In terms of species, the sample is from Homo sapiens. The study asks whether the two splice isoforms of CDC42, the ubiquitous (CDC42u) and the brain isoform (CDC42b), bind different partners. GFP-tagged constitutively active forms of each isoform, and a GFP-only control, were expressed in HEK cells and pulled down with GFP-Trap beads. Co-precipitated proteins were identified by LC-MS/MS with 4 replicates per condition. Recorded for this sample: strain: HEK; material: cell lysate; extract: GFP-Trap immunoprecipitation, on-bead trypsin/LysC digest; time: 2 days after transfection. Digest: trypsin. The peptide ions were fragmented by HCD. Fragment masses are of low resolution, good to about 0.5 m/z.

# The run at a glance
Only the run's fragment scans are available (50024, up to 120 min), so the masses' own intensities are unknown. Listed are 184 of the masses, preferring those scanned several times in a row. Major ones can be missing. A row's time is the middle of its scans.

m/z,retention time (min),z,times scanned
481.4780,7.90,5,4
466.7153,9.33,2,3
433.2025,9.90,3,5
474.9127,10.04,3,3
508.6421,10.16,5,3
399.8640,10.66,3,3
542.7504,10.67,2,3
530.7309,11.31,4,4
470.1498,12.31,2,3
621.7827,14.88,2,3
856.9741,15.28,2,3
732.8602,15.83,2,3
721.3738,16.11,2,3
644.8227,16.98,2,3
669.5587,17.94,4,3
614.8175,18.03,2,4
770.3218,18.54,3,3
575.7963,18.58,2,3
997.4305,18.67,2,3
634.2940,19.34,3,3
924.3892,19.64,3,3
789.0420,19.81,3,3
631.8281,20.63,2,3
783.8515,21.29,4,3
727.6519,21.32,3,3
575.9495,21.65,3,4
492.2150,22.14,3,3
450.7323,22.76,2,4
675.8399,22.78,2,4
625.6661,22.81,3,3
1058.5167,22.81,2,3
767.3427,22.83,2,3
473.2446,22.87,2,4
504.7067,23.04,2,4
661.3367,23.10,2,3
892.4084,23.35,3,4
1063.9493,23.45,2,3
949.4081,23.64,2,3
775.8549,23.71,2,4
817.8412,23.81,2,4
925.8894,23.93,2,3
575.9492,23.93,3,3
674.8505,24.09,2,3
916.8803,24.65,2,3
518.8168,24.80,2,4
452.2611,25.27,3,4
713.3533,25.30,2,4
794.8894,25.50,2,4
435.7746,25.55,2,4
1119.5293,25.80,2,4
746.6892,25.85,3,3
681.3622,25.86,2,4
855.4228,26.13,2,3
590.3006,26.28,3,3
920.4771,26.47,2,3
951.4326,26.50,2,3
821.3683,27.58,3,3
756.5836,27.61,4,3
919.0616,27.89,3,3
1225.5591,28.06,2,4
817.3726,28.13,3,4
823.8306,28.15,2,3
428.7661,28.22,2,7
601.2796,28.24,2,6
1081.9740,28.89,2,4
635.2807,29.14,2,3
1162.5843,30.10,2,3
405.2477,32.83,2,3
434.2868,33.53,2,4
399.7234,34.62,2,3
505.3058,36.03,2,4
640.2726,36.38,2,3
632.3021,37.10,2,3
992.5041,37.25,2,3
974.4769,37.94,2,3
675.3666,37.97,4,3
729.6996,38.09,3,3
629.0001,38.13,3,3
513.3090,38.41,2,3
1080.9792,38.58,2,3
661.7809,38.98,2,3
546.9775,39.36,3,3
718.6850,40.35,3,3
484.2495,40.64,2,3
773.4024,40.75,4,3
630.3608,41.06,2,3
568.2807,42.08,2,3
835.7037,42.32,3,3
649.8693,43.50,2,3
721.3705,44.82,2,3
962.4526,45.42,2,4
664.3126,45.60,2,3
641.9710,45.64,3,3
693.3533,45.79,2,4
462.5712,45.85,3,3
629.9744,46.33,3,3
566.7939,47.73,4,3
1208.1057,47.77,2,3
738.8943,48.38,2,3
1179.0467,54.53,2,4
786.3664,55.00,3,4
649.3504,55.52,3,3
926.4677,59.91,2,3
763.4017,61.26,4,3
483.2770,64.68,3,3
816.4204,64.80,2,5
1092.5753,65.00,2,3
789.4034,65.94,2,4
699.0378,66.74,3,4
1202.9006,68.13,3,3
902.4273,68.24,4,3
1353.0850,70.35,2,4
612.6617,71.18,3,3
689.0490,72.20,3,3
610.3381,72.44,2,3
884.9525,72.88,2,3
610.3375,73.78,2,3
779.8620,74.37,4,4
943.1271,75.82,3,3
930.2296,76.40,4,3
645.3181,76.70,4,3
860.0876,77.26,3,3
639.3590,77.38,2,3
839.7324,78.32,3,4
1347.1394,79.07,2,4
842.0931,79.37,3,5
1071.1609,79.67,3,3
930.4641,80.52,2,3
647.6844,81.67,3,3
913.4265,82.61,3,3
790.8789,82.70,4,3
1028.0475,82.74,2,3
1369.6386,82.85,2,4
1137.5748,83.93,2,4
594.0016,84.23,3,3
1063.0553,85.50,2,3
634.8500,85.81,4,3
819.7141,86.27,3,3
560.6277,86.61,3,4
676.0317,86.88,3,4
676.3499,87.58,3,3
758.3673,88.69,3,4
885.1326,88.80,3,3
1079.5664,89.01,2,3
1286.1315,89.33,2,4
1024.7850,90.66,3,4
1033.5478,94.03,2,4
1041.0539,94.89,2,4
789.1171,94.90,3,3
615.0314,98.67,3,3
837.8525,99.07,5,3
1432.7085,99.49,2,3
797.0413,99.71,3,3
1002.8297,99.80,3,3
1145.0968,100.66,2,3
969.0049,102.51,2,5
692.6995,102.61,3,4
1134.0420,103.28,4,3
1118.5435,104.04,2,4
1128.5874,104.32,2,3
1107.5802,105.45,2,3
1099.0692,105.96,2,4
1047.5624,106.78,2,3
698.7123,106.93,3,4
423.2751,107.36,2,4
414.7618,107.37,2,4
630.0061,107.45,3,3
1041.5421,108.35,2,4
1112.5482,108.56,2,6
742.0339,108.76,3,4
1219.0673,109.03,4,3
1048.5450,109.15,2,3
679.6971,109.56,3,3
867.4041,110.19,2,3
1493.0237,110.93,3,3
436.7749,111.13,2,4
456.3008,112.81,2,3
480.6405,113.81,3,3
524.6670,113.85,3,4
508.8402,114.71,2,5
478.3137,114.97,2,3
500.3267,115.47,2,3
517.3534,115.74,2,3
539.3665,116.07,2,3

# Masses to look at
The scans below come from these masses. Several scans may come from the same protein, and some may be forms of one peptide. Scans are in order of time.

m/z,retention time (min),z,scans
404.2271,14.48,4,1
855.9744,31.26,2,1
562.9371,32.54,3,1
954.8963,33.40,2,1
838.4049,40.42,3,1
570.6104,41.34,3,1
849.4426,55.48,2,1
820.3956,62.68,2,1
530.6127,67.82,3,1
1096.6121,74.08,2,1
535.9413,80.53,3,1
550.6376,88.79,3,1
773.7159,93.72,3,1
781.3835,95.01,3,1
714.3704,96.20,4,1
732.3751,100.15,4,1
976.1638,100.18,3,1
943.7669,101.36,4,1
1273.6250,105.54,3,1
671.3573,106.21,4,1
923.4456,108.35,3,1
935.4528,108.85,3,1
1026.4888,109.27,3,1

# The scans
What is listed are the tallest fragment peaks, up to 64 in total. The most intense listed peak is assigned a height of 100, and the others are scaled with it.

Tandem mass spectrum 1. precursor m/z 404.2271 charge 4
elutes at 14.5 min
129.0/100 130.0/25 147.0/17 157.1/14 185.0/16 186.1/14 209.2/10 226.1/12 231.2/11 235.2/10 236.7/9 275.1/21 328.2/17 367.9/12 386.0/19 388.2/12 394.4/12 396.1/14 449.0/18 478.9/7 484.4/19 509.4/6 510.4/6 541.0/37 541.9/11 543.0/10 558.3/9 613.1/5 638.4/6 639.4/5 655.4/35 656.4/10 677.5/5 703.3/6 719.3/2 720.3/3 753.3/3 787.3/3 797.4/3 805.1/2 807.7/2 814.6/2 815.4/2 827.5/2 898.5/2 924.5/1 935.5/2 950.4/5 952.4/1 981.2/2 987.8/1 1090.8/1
Candidate sequences:
1. KHHNAENKPGLQIK - fairly confident, 90%
Protein: Exonuclease 1 (EXO1, Q9UQ84)
Explained peaks: 147.0 -> y1; 388.2 -> y3; 558.3 -> y5; 655.4 -> y6; 328.2 -> y6++; 449.0 -> y8++; 129.0 -> y1-H2O; 638.4 -> y6-NH3; 656.4 -> y6 iso1

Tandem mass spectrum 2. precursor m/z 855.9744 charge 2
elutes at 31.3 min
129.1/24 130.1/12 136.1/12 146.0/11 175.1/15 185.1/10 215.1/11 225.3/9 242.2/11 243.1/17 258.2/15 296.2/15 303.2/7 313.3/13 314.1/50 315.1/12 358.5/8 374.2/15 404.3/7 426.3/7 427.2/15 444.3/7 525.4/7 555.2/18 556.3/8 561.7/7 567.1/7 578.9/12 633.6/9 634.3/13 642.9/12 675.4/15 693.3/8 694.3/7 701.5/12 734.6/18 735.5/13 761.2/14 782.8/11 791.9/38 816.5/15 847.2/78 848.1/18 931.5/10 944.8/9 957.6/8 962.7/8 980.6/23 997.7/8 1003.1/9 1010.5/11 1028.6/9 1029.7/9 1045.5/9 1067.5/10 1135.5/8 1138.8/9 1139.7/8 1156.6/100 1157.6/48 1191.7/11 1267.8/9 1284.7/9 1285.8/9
Candidate sequences:
1. ELALQPKDDIVDRAK - confident, 99%
Protein: Glycine--tRNA ligase (GARS1, P41250)
Explained peaks: 374.2 -> y3; 701.5 -> y6; 816.5 -> y7; 931.5 -> y8; 1156.6 -> y10; 578.9 -> y10++; 1284.7 -> y11; 642.9 -> y11++; 791.9 -> y14++; 243.1 -> b2; 314.1 -> b3; 427.2 -> b4; 555.2 -> b5; 1010.5 -> b9; 129.1 -> y1-H2O; 296.2 -> b3-H2O; 634.3 -> b6-H2O; 215.1 -> a2; 847.2 -> prec-H2O++; 556.3 -> b5 iso1; 1157.6 -> y10 iso1; 1285.8 -> y11 iso1

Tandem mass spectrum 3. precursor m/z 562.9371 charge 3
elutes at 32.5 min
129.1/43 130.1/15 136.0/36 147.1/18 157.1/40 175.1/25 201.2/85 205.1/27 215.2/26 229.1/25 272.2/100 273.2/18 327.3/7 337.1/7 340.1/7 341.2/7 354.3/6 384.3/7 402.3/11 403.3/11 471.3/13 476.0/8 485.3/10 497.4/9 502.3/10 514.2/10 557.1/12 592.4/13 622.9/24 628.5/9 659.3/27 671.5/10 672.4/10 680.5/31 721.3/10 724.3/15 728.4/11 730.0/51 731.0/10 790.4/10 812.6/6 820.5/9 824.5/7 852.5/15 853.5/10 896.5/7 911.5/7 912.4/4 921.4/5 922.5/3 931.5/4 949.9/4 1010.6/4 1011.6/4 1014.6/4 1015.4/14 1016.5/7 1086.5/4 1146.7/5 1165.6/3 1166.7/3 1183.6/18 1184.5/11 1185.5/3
Candidate sequences:
1. DLVDTQYKEYQER - confident, 99%
Protein: WD repeat and FYVE domain-containing protein 3 (WDFY3, Q8IZQ1)
Explained peaks: 175.1 -> y1; 724.3 -> y5; 852.5 -> y6; 1015.4 -> y7; 622.9 -> y9++; 680.5 -> y10++; 730.0 -> y11++; 229.1 -> b2; 672.4 -> b6; 628.5 -> b10++; 157.1 -> y1-H2O; 671.5 -> y10-H2O++; 201.2 -> a2; 721.3 -> y11-NH3++ or y11-H2O++; 557.1 -> prec-H2O+++; 136.0 -> Imm-Y; 853.5 -> y6 iso1; 1016.5 -> y7 iso1

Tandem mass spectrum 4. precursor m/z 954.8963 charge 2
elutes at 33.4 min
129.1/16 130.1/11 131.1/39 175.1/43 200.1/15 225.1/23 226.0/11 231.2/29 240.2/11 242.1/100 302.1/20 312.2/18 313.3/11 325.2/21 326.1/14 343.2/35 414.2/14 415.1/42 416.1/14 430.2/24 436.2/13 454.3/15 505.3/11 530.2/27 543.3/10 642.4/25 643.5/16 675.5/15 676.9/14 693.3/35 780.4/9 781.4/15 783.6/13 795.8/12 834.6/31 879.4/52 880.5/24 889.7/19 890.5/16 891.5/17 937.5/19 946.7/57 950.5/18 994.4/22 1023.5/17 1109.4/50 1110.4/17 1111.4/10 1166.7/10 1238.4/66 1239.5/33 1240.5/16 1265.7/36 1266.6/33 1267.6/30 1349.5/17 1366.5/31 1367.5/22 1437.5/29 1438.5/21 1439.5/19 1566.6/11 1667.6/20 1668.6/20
Candidate sequences:
1. LQTEAQEDDWYDCHR - fairly confident, 90%
Protein: Probable ATP-dependent RNA helicase DDX20 (DDX20, Q9UHI6)
Explained peaks: 175.1 -> y1; 312.2 -> y2; 415.1 -> y3; 530.2 -> y4; 693.3 -> y5; 879.4 -> y6; 994.4 -> y7; 1109.4 -> y8; 1238.4 -> y9; 1366.5 -> y10; 1437.5 -> y11; 1566.6 -> y12; 1667.6 -> y13; 834.6 -> y13++; 242.1 -> b2; 343.2 -> b3; 543.3 -> b5; 1349.5 -> y10-NH3; 225.1 -> b2-NH3; 325.2 -> b3-H2O; 454.3 -> b4-H2O; 416.1 -> y3 iso1; 880.5 -> y6 iso1; 1110.4 -> y8 iso1; 1239.5 -> y9 iso1; 1367.5 -> y10 iso1; 1438.5 -> y11 iso1; 1668.6 -> y13 iso1

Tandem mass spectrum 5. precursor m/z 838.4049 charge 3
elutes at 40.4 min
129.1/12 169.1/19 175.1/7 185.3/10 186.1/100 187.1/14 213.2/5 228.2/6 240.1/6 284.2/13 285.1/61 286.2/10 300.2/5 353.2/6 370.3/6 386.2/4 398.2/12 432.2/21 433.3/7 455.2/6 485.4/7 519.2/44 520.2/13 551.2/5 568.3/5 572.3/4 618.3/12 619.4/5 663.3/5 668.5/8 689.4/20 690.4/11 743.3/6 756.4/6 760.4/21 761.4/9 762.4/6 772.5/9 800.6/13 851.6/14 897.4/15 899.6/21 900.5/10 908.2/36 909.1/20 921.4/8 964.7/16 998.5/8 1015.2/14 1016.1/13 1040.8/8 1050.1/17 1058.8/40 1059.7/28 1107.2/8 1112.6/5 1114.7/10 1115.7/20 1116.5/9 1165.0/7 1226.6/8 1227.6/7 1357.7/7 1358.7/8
Candidate sequences:
1. GQVLSTINTNQMNNTHAAVSPCGR - fairly confident, 90%
Protein: Transducin beta-like protein 2 (TBL2, Q9Y4P3)
Explained peaks: 175.1 -> y1; 432.2 -> y4; 519.2 -> y5; 618.3 -> y6; 689.4 -> y7; 760.4 -> y8; 897.4 -> y9; 998.5 -> y10; 1112.6 -> y11; 1226.6 -> y12; 1357.7 -> y13; 800.6 -> y15++; 908.2 -> y17++; 964.7 -> y18++; 1015.2 -> y19++; 1058.8 -> y20++; 1165.0 -> y22++; 186.1 -> b2; 285.1 -> b3; 398.2 -> b4; 485.4 -> b5; 169.1 -> b2-NH3; 568.3 -> b6-H2O; 370.3 -> a4; 433.3 -> y4 iso1; 520.2 -> y5 iso1; 619.4 -> y6 iso1; 690.4 -> y7 iso1; 761.4 -> y8 iso1; 1227.6 -> y12 iso1

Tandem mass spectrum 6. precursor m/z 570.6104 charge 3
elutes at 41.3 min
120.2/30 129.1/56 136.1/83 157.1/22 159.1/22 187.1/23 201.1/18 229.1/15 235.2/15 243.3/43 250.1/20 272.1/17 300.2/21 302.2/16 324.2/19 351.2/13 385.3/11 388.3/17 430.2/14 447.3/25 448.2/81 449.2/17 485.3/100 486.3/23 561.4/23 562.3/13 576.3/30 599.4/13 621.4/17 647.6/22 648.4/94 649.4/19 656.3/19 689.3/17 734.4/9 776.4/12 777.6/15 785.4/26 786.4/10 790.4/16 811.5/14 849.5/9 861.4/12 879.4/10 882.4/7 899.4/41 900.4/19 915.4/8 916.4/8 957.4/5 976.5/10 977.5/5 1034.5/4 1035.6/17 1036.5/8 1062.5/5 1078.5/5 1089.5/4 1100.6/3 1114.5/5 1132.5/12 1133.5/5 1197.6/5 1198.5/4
Candidate sequences:
1. GVDRIDENYSLPTCK - fairly confident, 90%
Protein: SEC23-interacting protein (SEC23IP, Q9Y6Y8)
Explained peaks: 250.1 -> y2; 351.2 -> y3; 448.2 -> y4; 561.4 -> y5; 648.4 -> y6; 811.5 -> y7; 777.6 -> y13++; 157.1 -> b2; 272.1 -> b3; 656.3 -> b6; 785.4 -> b7; 899.4 -> b8; 1062.5 -> b9; 430.2 -> y4-H2O; 576.3 -> y10-H2O++; 882.4 -> b8-NH3; 1132.5 -> b10-NH3; 1034.5 -> a9; 129.1 -> a2 or y1-H2O; 136.1 -> Imm-Y; 449.2 -> y4 iso1; 649.4 -> y6 iso1; 786.4 -> b7 iso1; 900.4 -> b8 iso1; 1133.5 -> b10-NH3 iso1

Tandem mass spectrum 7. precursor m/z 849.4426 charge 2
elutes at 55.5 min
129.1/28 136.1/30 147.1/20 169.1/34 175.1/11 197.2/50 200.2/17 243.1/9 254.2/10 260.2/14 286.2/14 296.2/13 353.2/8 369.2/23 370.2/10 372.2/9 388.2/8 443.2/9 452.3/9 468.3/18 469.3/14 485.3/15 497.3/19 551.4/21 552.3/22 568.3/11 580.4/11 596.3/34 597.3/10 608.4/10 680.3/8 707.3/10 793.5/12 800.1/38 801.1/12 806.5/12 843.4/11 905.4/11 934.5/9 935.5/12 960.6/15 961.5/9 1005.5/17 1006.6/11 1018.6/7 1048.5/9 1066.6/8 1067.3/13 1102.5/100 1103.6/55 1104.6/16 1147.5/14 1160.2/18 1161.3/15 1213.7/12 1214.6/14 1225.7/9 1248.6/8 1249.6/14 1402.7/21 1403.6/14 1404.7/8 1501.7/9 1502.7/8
Candidate sequences:
1. VPVGDQPPDIEYQIK - confident, 99%
Protein: Dynamin-2 (DNM2, P50570)
Explained peaks: 147.1 -> y1; 260.2 -> y2; 388.2 -> y3; 551.4 -> y4; 680.3 -> y5; 793.5 -> y6; 1005.5 -> y8; 1102.5 -> y9; 1402.7 -> y12; 1501.7 -> y13; 800.1 -> y14++; 197.2 -> b2; 296.2 -> b3; 353.2 -> b4; 468.3 -> b5; 596.3 -> b6; 905.4 -> b9; 1018.6 -> b10; 1147.5 -> b11; 129.1 -> y1-H2O; 243.1 -> y2-NH3; 169.1 -> a2; 568.3 -> a6; 136.1 -> Imm-Y; 597.3 -> b6 iso1; 1006.6 -> y8 iso1; 1103.6 -> y9 iso1; 1403.6 -> y12 iso1; 1502.7 -> y13 iso1

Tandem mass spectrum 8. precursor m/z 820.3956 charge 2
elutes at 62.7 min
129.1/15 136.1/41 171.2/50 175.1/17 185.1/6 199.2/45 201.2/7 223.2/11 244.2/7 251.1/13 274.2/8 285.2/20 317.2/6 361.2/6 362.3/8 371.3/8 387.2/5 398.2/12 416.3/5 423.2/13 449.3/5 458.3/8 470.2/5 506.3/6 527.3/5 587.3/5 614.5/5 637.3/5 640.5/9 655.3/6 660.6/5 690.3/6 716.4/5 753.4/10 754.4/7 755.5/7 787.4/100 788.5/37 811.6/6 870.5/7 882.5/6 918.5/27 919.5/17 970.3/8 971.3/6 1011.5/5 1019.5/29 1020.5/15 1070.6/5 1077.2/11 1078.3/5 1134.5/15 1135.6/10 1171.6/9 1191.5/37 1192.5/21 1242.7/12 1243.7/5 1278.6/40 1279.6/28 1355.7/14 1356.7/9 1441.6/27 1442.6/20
Candidate sequences:
1. VVYSGDTMPCEALVR - fairly confident, 90%
Protein: Zinc phosphodiesterase ELAC protein 2 (ELAC2, Q9BQ52)
Explained peaks: 175.1 -> y1; 274.2 -> y2; 387.2 -> y3; 458.3 -> y4; 587.3 -> y5; 690.3 -> y6; 787.4 -> y7; 918.5 -> y8; 1019.5 -> y9; 1134.5 -> y10; 1191.5 -> y11; 1278.6 -> y12; 1441.6 -> y13; 199.2 -> b2; 362.3 -> b3; 449.3 -> b4; 506.3 -> b5; 171.2 -> a2; 811.6 -> prec-H2O++; 136.1 -> Imm-Y; 788.5 -> y7 iso1; 919.5 -> y8 iso1; 1020.5 -> y9 iso1; 1135.6 -> y10 iso1; 1192.5 -> y11 iso1; 1279.6 -> y12 iso1; 1442.6 -> y13 iso1

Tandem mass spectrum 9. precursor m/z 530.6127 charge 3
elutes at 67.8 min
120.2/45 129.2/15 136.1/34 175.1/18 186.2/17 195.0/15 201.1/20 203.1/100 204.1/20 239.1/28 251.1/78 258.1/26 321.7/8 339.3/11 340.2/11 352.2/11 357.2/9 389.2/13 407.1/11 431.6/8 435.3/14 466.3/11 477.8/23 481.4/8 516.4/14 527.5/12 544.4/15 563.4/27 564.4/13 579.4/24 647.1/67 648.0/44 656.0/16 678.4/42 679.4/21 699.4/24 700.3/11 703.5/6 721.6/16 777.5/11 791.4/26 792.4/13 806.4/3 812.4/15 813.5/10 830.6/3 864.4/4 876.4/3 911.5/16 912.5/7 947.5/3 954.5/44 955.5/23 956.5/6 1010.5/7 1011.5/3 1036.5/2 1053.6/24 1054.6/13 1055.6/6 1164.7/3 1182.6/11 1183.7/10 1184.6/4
Candidate sequences:
1. FSLDSQVNHRMKK - leaning, 65%
Protein: Probable helicase senataxin (SETX, Q7Z333), if the peptide is right
Explained peaks: 699.4 -> y5; 407.1 -> y6++; 777.5 -> b7; 258.1 -> y2-NH3; 544.4 -> y4-H2O; 1010.5 -> b9-H2O; 389.2 -> b7++ or y3-NH3; 678.4 -> y11++ or b6; 120.2 -> Imm-F; 700.3 -> y5 iso1; 1011.5 -> b9-H2O iso1

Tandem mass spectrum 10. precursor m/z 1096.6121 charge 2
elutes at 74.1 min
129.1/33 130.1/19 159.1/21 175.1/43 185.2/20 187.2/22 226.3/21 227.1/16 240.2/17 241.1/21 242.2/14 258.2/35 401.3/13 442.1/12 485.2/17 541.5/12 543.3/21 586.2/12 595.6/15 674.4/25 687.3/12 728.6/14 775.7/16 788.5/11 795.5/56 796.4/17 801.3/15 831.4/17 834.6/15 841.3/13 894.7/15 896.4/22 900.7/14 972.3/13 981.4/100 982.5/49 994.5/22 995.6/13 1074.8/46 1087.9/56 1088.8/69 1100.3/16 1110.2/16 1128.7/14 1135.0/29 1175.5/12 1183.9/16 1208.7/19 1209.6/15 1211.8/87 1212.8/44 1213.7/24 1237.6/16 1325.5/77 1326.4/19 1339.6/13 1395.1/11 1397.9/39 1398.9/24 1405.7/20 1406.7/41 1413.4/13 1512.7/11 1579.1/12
Candidate sequences:
1. TATLRHDADGQATLLNLLLR - fairly confident, 90%
Protein: 26S proteasome non-ATPase regulatory subunit 3 (PSMD3, O43242)
Explained peaks: 175.1 -> y1; 401.3 -> y3; 1211.8 -> y11; 1397.9 -> y13; 1512.7 -> y14; 543.3 -> b5; 795.5 -> b7; 981.4 -> b9; 1237.6 -> b12; 894.7 -> y16-H2O++; 1087.9 -> prec-H2O++; 796.4 -> b7 iso1; 982.5 -> b9 iso1; 1212.8 -> y11 iso1; 1398.9 -> y13 iso1

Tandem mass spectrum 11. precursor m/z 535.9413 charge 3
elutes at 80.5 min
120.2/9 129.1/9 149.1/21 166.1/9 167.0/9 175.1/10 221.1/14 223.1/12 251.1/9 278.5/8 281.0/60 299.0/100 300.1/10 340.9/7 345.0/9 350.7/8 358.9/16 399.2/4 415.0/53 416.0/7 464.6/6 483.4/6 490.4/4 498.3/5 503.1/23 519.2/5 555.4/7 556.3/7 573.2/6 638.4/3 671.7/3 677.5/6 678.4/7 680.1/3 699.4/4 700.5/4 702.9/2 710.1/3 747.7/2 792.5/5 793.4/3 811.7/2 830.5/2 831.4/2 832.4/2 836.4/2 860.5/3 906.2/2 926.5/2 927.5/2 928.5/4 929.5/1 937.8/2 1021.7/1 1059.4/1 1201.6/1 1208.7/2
Candidate sequences: no confident match

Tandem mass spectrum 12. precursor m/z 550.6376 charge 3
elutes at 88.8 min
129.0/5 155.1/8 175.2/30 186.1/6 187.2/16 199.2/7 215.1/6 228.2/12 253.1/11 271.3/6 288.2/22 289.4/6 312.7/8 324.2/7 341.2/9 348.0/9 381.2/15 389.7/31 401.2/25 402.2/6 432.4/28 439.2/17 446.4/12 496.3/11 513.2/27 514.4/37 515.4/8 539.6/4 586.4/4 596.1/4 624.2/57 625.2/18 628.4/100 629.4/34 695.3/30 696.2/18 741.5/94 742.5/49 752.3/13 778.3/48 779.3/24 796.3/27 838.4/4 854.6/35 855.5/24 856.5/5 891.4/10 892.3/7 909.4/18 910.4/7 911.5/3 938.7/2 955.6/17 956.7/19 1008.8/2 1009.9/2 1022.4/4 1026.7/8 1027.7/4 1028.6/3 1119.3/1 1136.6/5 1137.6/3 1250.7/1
Against scan 10, the neutral mass is about 542.32 Da lighter. Shared peaks include that scan's y1 and y3. Moved by the same mass: that scan's b7 to 253.1 (b2 here), b9 to 439.2 (b4 here), b12 to 695.3 (b7 here).
Candidate sequences:
1. HDADGQATLLNLLLR - confident, 99%
Protein: 26S proteasome non-ATPase regulatory subunit 3 (PSMD3, O43242)
Explained peaks: 175.2 -> y1; 288.2 -> y2; 401.2 -> y3; 514.4 -> y4; 628.4 -> y5; 741.5 -> y6; 854.6 -> y7; 955.6 -> y8; 1026.7 -> y9; 253.1 -> b2; 324.2 -> b3; 439.2 -> b4; 496.3 -> b5; 624.2 -> b6; 312.7 -> b6++; 695.3 -> b7; 348.0 -> b7++; 796.3 -> b8; 909.4 -> b9; 1022.4 -> b10; 1136.6 -> b11; 778.3 -> b8-H2O; 389.7 -> b8-H2O++; 891.4 -> b9-H2O; 446.4 -> b9-H2O++; 402.2 -> y3 iso1; 515.4 -> y4 iso1; 629.4 -> y5 iso1; 742.5 -> y6 iso1; 779.3 -> b8-H2O iso1; 855.5 -> y7 iso1; 892.3 -> b9-H2O iso1; 910.4 -> b9 iso1; 1027.7 -> y9 iso1; 1137.6 -> b11 iso1

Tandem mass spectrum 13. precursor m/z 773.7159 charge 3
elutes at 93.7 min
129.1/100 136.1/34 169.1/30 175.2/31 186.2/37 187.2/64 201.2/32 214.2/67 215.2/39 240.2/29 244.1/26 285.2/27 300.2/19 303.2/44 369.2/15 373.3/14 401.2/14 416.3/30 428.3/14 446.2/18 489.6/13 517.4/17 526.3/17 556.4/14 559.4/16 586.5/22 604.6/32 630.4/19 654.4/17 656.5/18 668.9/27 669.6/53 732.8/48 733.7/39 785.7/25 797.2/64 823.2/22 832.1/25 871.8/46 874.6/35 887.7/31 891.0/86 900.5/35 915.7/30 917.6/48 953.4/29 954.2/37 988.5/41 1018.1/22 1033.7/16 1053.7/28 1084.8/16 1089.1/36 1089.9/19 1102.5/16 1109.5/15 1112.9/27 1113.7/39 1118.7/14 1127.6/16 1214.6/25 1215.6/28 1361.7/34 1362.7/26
Candidate sequences:
1. VNAEGSVDSVFSQVCTHLDALK - fairly confident, 90%
Protein: Adenylate kinase isoenzyme 1 (AK1, P00568)
Explained peaks: 446.2 -> y4; 559.4 -> y5; 797.2 -> y7; 900.5 -> y8; 1127.6 -> y10; 1214.6 -> y11; 1361.7 -> y12; 832.1 -> y15++; 953.4 -> y18++; 1018.1 -> y19++; 1053.7 -> y20++; 214.2 -> b2; 285.2 -> b3; 129.1 -> y1-H2O; 428.3 -> y4-H2O; 1109.5 -> y10-H2O; 823.2 -> y15-H2O++; 186.2 -> a2; 1362.7 -> y12 iso1

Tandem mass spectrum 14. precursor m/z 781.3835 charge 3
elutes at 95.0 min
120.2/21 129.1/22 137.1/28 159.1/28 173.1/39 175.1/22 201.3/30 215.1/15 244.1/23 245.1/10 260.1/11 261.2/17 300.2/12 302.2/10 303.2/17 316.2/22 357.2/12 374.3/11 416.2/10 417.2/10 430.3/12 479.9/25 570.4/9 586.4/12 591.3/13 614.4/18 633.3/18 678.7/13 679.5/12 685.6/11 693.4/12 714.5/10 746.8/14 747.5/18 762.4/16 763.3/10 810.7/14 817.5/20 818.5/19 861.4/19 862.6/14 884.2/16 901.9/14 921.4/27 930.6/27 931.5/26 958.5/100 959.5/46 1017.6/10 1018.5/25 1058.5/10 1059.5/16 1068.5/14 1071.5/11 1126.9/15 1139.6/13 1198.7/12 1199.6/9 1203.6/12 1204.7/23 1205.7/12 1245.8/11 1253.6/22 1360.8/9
Candidate sequences:
1. KGPFFGLACFANMPVESELER - fairly confident, 90%
Protein: DENN domain-containing protein 11 (DENND11, A4D1U4)
Explained peaks: 175.1 -> y1; 417.2 -> y3; 633.3 -> y5; 762.4 -> y6; 861.4 -> y7; 958.5 -> y8; 479.9 -> y8++; 1203.6 -> y10; 430.3 -> b4; 747.5 -> b7; 374.3 -> b7++; 921.4 -> b9; 1068.5 -> b10; 1139.6 -> b11; 570.4 -> b11++; 1253.6 -> b12; 1071.5 -> y9-H2O; 120.2 -> Imm-F; 862.6 -> y7 iso1; 959.5 -> y8 iso1

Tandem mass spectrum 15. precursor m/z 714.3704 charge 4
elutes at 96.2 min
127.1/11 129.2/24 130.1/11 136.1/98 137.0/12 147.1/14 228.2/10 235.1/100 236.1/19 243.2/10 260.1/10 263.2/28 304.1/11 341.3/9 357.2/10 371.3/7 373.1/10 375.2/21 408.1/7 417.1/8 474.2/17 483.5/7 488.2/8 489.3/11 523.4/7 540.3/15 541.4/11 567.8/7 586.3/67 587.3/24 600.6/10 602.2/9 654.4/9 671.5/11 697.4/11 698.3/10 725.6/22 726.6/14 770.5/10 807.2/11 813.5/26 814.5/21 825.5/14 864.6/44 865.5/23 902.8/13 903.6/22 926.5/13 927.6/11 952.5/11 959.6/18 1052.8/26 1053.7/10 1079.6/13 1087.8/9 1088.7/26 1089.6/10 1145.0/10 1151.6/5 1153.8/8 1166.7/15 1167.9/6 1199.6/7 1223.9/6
Candidate sequences:
1. YVGDMLAWLHQATASEKEHLEALLK as its M+1 isotope - confident, 98%
Protein: Conserved oligomeric Golgi complex subunit 6 (COG6, Q9Y2V7)
Explained peaks: 147.1 -> y1; 260.1 -> y2; 373.1 -> y3; 952.5 -> y8; 959.6 -> y17++; 1052.8 -> y18++; 1145.0 -> y20++; 807.2 -> y21+++; 864.6 -> y23+++; 263.2 -> b2; 243.2 -> y2-NH3; 417.1 -> b4-H2O; 235.1 -> a2; 770.5 -> y14++ or b14-H2O++; 136.1 -> Imm-Y

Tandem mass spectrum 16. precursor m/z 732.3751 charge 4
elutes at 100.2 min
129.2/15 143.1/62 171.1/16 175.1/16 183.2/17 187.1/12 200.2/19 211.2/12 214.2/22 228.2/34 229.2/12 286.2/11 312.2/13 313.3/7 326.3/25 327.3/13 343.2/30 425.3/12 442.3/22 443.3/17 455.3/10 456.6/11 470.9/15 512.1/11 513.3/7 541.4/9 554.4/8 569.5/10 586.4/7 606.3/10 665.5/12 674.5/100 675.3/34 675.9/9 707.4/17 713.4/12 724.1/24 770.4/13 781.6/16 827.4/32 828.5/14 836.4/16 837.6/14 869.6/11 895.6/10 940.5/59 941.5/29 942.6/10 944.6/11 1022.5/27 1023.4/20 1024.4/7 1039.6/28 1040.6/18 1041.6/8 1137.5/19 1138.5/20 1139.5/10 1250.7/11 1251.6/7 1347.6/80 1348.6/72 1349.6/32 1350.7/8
Candidate sequences:
1. GIDAEKVNLVVNLDVPLDWETYMHR - confident, 99%
Protein: Probable ATP-dependent RNA helicase DDX20 (DDX20, Q9UHI6)
Explained peaks: 175.1 -> y1; 312.2 -> y2; 443.3 -> y3; 606.3 -> y4; 707.4 -> y5; 836.4 -> y6; 1022.5 -> y7; 1137.5 -> y8; 569.5 -> y8++; 1250.7 -> y9; 1347.6 -> y10; 724.1 -> y11++; 944.6 -> y15++; 171.1 -> b2; 286.2 -> b3; 713.4 -> b7; 827.4 -> b8; 940.5 -> b9; 470.9 -> b9++; 1039.6 -> b10; 895.6 -> b17++; 425.3 -> y3-H2O; 143.1 -> a2; 586.4 -> a6; 674.5 -> y10++ or b13-H2O++; 781.6 -> y12++ or b15-H2O++; 828.5 -> b8 iso1; 941.5 -> b9 iso1; 1023.4 -> y7 iso1; 1040.6 -> b10 iso1; 1251.6 -> y9 iso1; 1348.6 -> y10 iso1

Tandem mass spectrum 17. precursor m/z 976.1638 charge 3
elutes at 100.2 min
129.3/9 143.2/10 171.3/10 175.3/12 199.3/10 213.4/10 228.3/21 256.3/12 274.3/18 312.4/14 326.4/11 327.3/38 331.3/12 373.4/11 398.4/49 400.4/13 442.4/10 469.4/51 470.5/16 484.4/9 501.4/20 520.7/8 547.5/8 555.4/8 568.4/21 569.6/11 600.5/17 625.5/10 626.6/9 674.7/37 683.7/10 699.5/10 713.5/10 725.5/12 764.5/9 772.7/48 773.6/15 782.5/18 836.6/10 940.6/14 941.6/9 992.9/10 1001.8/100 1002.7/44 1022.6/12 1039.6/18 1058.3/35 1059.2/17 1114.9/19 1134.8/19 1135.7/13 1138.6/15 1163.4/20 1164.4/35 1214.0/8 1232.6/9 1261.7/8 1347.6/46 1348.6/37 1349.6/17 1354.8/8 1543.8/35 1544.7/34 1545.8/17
Same neutral mass as scan 16, at another charge and at about the same time. The peaks in common include that scan's b2, b7, b9, b10, y1, y2 and y10.
Candidate sequences:
1. GIDAEKVNLVVNLDVPLDWETYMHR - confident, 98%
Protein: Probable ATP-dependent RNA helicase DDX20 (DDX20, Q9UHI6)
Explained peaks: 175.3 -> y1; 312.4 -> y2; 1347.6 -> y10; 171.3 -> b2; 713.5 -> b7; 940.6 -> b9; 1039.6 -> b10; 520.7 -> b10++; 1138.6 -> b11; 683.7 -> b13++; 1232.6 -> y9-H2O; 143.2 -> a2; 674.7 -> b13-H2O++ or y10++; 1022.6 -> y7 or b10-NH3; 941.6 -> b9 iso1; 1348.6 -> y10 iso1

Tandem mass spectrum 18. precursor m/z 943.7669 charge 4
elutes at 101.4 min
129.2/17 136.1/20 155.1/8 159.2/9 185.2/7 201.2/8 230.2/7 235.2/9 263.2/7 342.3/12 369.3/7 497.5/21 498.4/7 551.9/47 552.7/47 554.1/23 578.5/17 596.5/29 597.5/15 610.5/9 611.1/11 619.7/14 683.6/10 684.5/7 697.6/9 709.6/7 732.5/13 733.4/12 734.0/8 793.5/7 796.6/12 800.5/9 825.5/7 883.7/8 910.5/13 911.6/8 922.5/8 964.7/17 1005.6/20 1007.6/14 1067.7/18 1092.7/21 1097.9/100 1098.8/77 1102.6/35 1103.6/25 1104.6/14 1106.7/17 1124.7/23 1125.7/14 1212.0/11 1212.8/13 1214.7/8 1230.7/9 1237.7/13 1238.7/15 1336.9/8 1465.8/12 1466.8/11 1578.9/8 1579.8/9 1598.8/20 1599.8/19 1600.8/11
Compared with scan 7, this peptide measures about 2074.17 Da heavier. Shared peaks include that scan's y6, y8 and y9.
Candidate sequences:
1. VYSPHVLNLTLIDLPGITKVPVGDQPPDIEYQIK - fairly confident, 90%
Protein: Dynamin-2 (DNM2, P50570)
Explained peaks: 793.5 -> y6; 1005.6 -> y8; 1102.6 -> y9; 551.9 -> y9++; 1230.7 -> y10; 1598.8 -> y14; 1097.9 -> y20++; 732.5 -> y20+++; 1212.0 -> y22++; 883.7 -> y24+++; 263.2 -> b2; 683.6 -> b6; 342.3 -> b6++; 796.6 -> b7; 910.5 -> b8; 1124.7 -> b10; 1237.7 -> b11; 619.7 -> b11++; 1465.8 -> b13; 1578.9 -> b14; 1214.7 -> b23++; 129.2 -> y1-H2O; 1212.8 -> y10-H2O; 1106.7 -> b10-H2O; 235.2 -> a2; 136.1 -> Imm-Y; 911.6 -> b8 iso1; 1103.6 -> y9 iso1; 1125.7 -> b10 iso1; 1466.8 -> b13 iso1; 1579.8 -> b14 iso1; 1599.8 -> y14 iso1

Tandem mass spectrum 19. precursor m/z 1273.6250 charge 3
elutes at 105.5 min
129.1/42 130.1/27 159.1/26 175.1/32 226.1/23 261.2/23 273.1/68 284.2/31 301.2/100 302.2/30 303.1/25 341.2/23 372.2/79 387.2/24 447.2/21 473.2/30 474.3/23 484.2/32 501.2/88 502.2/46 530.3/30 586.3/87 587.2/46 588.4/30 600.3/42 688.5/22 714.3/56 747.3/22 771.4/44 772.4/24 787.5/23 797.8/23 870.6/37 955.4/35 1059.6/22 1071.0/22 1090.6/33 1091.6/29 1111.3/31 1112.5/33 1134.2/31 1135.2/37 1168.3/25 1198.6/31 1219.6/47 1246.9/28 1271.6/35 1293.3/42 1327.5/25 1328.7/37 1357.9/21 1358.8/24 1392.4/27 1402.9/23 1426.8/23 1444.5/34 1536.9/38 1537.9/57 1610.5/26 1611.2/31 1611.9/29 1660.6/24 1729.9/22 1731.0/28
Candidate sequences:
1. NWAEVFGEGNMFAVSPVSTFQKEPHGWVVDLVNK - fairly confident, 90%
Protein: Ubiquitin carboxyl-terminal hydrolase 24 (USP24, Q9UPU5)
Explained peaks: 261.2 -> y2; 473.2 -> y4; 1392.4 -> y12; 1090.6 -> y19++; 1134.2 -> y20++; 1219.6 -> y22++; 1536.9 -> y28++; 1610.5 -> y29++; 301.2 -> b2; 372.2 -> b3; 501.2 -> b4; 600.3 -> b5; 747.3 -> b6; 1327.5 -> b24++; 129.1 -> y1-H2O; 484.2 -> b4-NH3; 273.1 -> a2; 159.1 -> Imm-W

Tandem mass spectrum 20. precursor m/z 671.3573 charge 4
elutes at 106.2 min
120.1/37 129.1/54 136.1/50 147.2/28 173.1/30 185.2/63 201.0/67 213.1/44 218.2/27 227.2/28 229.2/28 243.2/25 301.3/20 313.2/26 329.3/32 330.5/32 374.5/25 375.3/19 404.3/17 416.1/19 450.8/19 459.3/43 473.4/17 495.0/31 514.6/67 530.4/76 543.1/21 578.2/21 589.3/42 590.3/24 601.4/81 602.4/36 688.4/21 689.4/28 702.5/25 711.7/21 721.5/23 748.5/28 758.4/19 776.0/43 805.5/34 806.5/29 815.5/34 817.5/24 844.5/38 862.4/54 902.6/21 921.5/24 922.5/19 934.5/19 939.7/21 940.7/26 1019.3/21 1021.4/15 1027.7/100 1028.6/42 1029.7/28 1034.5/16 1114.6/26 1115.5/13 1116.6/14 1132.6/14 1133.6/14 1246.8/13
Candidate sequences:
1. EPHGWVVDLVNKFGELGGFAAIQAK - confident, 99%
Protein: Ubiquitin carboxyl-terminal hydrolase 24 (USP24, Q9UPU5)
Explained peaks: 147.2 -> y1; 218.2 -> y2; 459.3 -> y4; 530.4 -> y5; 601.4 -> y6; 301.3 -> y6++; 748.5 -> y7; 805.5 -> y8; 862.4 -> y9; 776.0 -> y15++; 227.2 -> b2; 1132.6 -> b10; 1246.8 -> b11; 129.1 -> y1-H2O; 329.3 -> y3-NH3; 844.5 -> y9-H2O; 589.3 -> b5-H2O; 1114.6 -> b10-H2O; 939.7 -> y18++ or b17++; 120.1 -> Imm-F; 602.4 -> y6 iso1; 1115.5 -> b10-H2O iso1

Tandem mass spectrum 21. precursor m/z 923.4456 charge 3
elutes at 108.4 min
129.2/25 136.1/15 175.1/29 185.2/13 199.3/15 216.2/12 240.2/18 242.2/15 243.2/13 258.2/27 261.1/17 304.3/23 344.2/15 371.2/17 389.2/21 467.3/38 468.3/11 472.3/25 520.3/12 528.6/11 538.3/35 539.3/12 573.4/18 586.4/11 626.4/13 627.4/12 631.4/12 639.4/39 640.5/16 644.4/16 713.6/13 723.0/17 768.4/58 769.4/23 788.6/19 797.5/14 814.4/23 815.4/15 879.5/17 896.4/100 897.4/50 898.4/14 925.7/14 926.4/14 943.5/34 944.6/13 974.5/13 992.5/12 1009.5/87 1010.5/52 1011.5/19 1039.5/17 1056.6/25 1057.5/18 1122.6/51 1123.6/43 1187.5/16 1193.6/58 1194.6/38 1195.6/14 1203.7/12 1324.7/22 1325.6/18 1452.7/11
Candidate sequences:
1. TNQQTAGLEIMEQMALLQETAYER - confident, 99%
Protein: Conserved oligomeric Golgi complex subunit 6 (COG6, Q9Y2V7)
Explained peaks: 175.1 -> y1; 304.3 -> y2; 467.3 -> y3; 538.3 -> y4; 639.4 -> y5; 768.4 -> y6; 896.4 -> y7; 1009.5 -> y8; 1122.6 -> y9; 1193.6 -> y10; 1324.7 -> y11; 1452.7 -> y12; 216.2 -> b2; 344.2 -> b3; 472.3 -> b4; 573.4 -> b5; 644.4 -> b6; 814.4 -> b8; 943.5 -> b9; 1056.6 -> b10; 1187.5 -> b11; 723.0 -> b13++; 788.6 -> b14++; 520.3 -> y4-H2O; 879.5 -> y7-NH3; 626.4 -> b6-H2O; 797.5 -> b8-NH3; 1039.5 -> b10-NH3; 136.1 -> Imm-Y; 468.3 -> y3 iso1; 539.3 -> y4 iso1; 640.5 -> y5 iso1; 769.4 -> y6 iso1; 815.4 -> b8 iso1; 897.4 -> y7 iso1; 944.6 -> b9 iso1; 1010.5 -> y8 iso1; 1057.5 -> b10 iso1; 1123.6 -> y9 iso1; 1194.6 -> y10 iso1; 1325.6 -> y11 iso1

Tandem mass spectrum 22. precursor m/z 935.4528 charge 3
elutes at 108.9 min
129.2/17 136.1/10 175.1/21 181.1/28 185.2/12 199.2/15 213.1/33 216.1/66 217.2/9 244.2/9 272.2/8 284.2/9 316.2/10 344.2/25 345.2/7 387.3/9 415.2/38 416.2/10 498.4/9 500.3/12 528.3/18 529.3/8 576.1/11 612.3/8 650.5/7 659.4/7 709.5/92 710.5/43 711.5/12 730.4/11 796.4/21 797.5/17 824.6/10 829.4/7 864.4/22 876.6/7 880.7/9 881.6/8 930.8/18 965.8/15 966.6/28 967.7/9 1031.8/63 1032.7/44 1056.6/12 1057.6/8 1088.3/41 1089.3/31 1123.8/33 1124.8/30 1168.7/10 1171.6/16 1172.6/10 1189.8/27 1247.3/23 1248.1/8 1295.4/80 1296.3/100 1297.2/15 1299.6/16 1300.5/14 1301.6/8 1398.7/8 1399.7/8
Candidate sequences:
1. SQPDMAIMAVNTFVKDCEDPNPLIR - fairly confident, 90%
Protein: AP-1 complex subunit beta-1 (AP1B1, Q10567)
Explained peaks: 175.1 -> y1; 498.4 -> y4; 612.3 -> y5; 709.5 -> y6; 824.6 -> y7; 1056.6 -> y9; 1171.6 -> y10; 1299.6 -> y11; 650.5 -> y11++; 1398.7 -> y12; 930.8 -> y16++; 965.8 -> y17++; 1031.8 -> y18++; 1088.3 -> y19++; 1123.8 -> y20++; 1295.4 -> y23++; 216.1 -> b2; 199.2 -> b2-NH3; 710.5 -> y6 iso1; 1057.6 -> y9 iso1; 1172.6 -> y10 iso1; 1300.5 -> y11 iso1; 1399.7 -> y12 iso1

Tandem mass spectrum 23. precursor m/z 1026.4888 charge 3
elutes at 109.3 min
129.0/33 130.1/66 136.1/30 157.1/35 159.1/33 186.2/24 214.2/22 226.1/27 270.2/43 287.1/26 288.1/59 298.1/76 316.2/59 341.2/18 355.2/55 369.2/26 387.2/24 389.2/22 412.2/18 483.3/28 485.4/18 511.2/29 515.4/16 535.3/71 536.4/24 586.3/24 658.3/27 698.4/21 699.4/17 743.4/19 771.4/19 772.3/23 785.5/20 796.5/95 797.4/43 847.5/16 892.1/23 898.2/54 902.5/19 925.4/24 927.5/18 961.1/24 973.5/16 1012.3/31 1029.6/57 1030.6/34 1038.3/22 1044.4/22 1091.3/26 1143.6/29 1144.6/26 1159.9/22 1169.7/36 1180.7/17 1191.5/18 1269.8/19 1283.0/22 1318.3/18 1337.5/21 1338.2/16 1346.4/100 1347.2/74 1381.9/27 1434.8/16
Candidate sequences:
1. EWAPGAEGVFLTGDFNGWNPFSYPYKK - fairly confident, 90%
Protein: 1,4-alpha-glucan-branching enzyme (GBE1, Q04446)
Explained peaks: 535.3 -> y4; 698.4 -> y5; 785.5 -> y6; 1029.6 -> y8; 515.4 -> y8++; 1143.6 -> y9; 961.1 -> y16++; 1091.3 -> y18++; 1346.4 -> y24++; 898.2 -> y24+++; 1381.9 -> y25++; 316.2 -> b2; 387.2 -> b3; 1044.4 -> b10; 658.3 -> b13++; 129.0 -> y1-H2O; 298.1 -> b2-H2O; 369.2 -> b3-H2O; 288.1 -> a2; 136.1 -> Imm-Y; 159.1 -> Imm-W; 536.4 -> y4 iso1; 1030.6 -> y8 iso1; 1144.6 -> y9 iso1

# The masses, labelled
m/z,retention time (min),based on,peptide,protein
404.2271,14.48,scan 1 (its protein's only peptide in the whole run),KHHNAENKPGLQIK,EXO1 (rests on one peptide)
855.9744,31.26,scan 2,ELALQPKDDIVDRAK,GARS1
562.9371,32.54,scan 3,DLVDTQYKEYQER,WDFY3
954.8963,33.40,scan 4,LQTEAQEDDWYDCHR,DDX20
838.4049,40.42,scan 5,GQVLSTINTNQMNNTHAAVSPCGR,TBL2
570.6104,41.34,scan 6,GVDRIDENYSLPTCK,SEC23IP
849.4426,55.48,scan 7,VPVGDQPPDIEYQIK,DNM2
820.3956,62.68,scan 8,VVYSGDTMPCEALVR,ELAC2
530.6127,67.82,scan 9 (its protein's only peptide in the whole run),FSLDSQVNHRMKK (uncertain),"SETX, if the peptide is right (rests on one peptide)"
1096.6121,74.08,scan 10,TATLRHDADGQATLLNLLLR,PSMD3
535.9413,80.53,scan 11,no label,-
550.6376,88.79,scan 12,HDADGQATLLNLLLR,PSMD3
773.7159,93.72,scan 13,VNAEGSVDSVFSQVCTHLDALK,AK1
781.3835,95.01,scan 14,KGPFFGLACFANMPVESELER,DENND11
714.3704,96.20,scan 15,YVGDMLAWLHQATASEKEHLEALLK as its M+1 isotope,COG6
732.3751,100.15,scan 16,GIDAEKVNLVVNLDVPLDWETYMHR,DDX20
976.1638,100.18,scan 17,GIDAEKVNLVVNLDVPLDWETYMHR,DDX20
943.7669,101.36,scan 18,VYSPHVLNLTLIDLPGITKVPVGDQPPDIEYQIK,DNM2
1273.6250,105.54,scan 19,NWAEVFGEGNMFAVSPVSTFQKEPHGWVVDLVNK,USP24
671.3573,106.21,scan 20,EPHGWVVDLVNKFGELGGFAAIQAK,USP24
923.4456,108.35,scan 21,TNQQTAGLEIMEQMALLQETAYER,COG6
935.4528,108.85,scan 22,SQPDMAIMAVNTFVKDCEDPNPLIR,AP1B1
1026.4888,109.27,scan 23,EWAPGAEGVFLTGDFNGWNPFSYPYKK,GBE1

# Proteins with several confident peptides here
- Scans 4, 16 and 17: 2 peptides of Probable ATP-dependent RNA helicase DDX20 (DDX20, Q9UHI6). These scans cover residues 372-396 and 746-760 of its 824 residues.
- Scans 7 and 18: 2 peptides of Dynamin-2 (DNM2, P50570). These scans cover residues 124-157 of its 870 residues.
- Scans 10 and 12: 2 peptides of 26S proteasome non-ATPase regulatory subunit 3 (PSMD3, O43242). These scans cover residues 237-256 of its 534 residues.
- Scans 15 and 21: 2 peptides of Conserved oligomeric Golgi complex subunit 6 (COG6, Q9Y2V7). These scans cover residues 202-225 and 307-331 of its 657 residues.
- Scans 19 and 20: 2 peptides of Ubiquitin carboxyl-terminal hydrolase 24 (USP24, Q9UPU5). These scans cover residues 254-300 of its 2620 residues.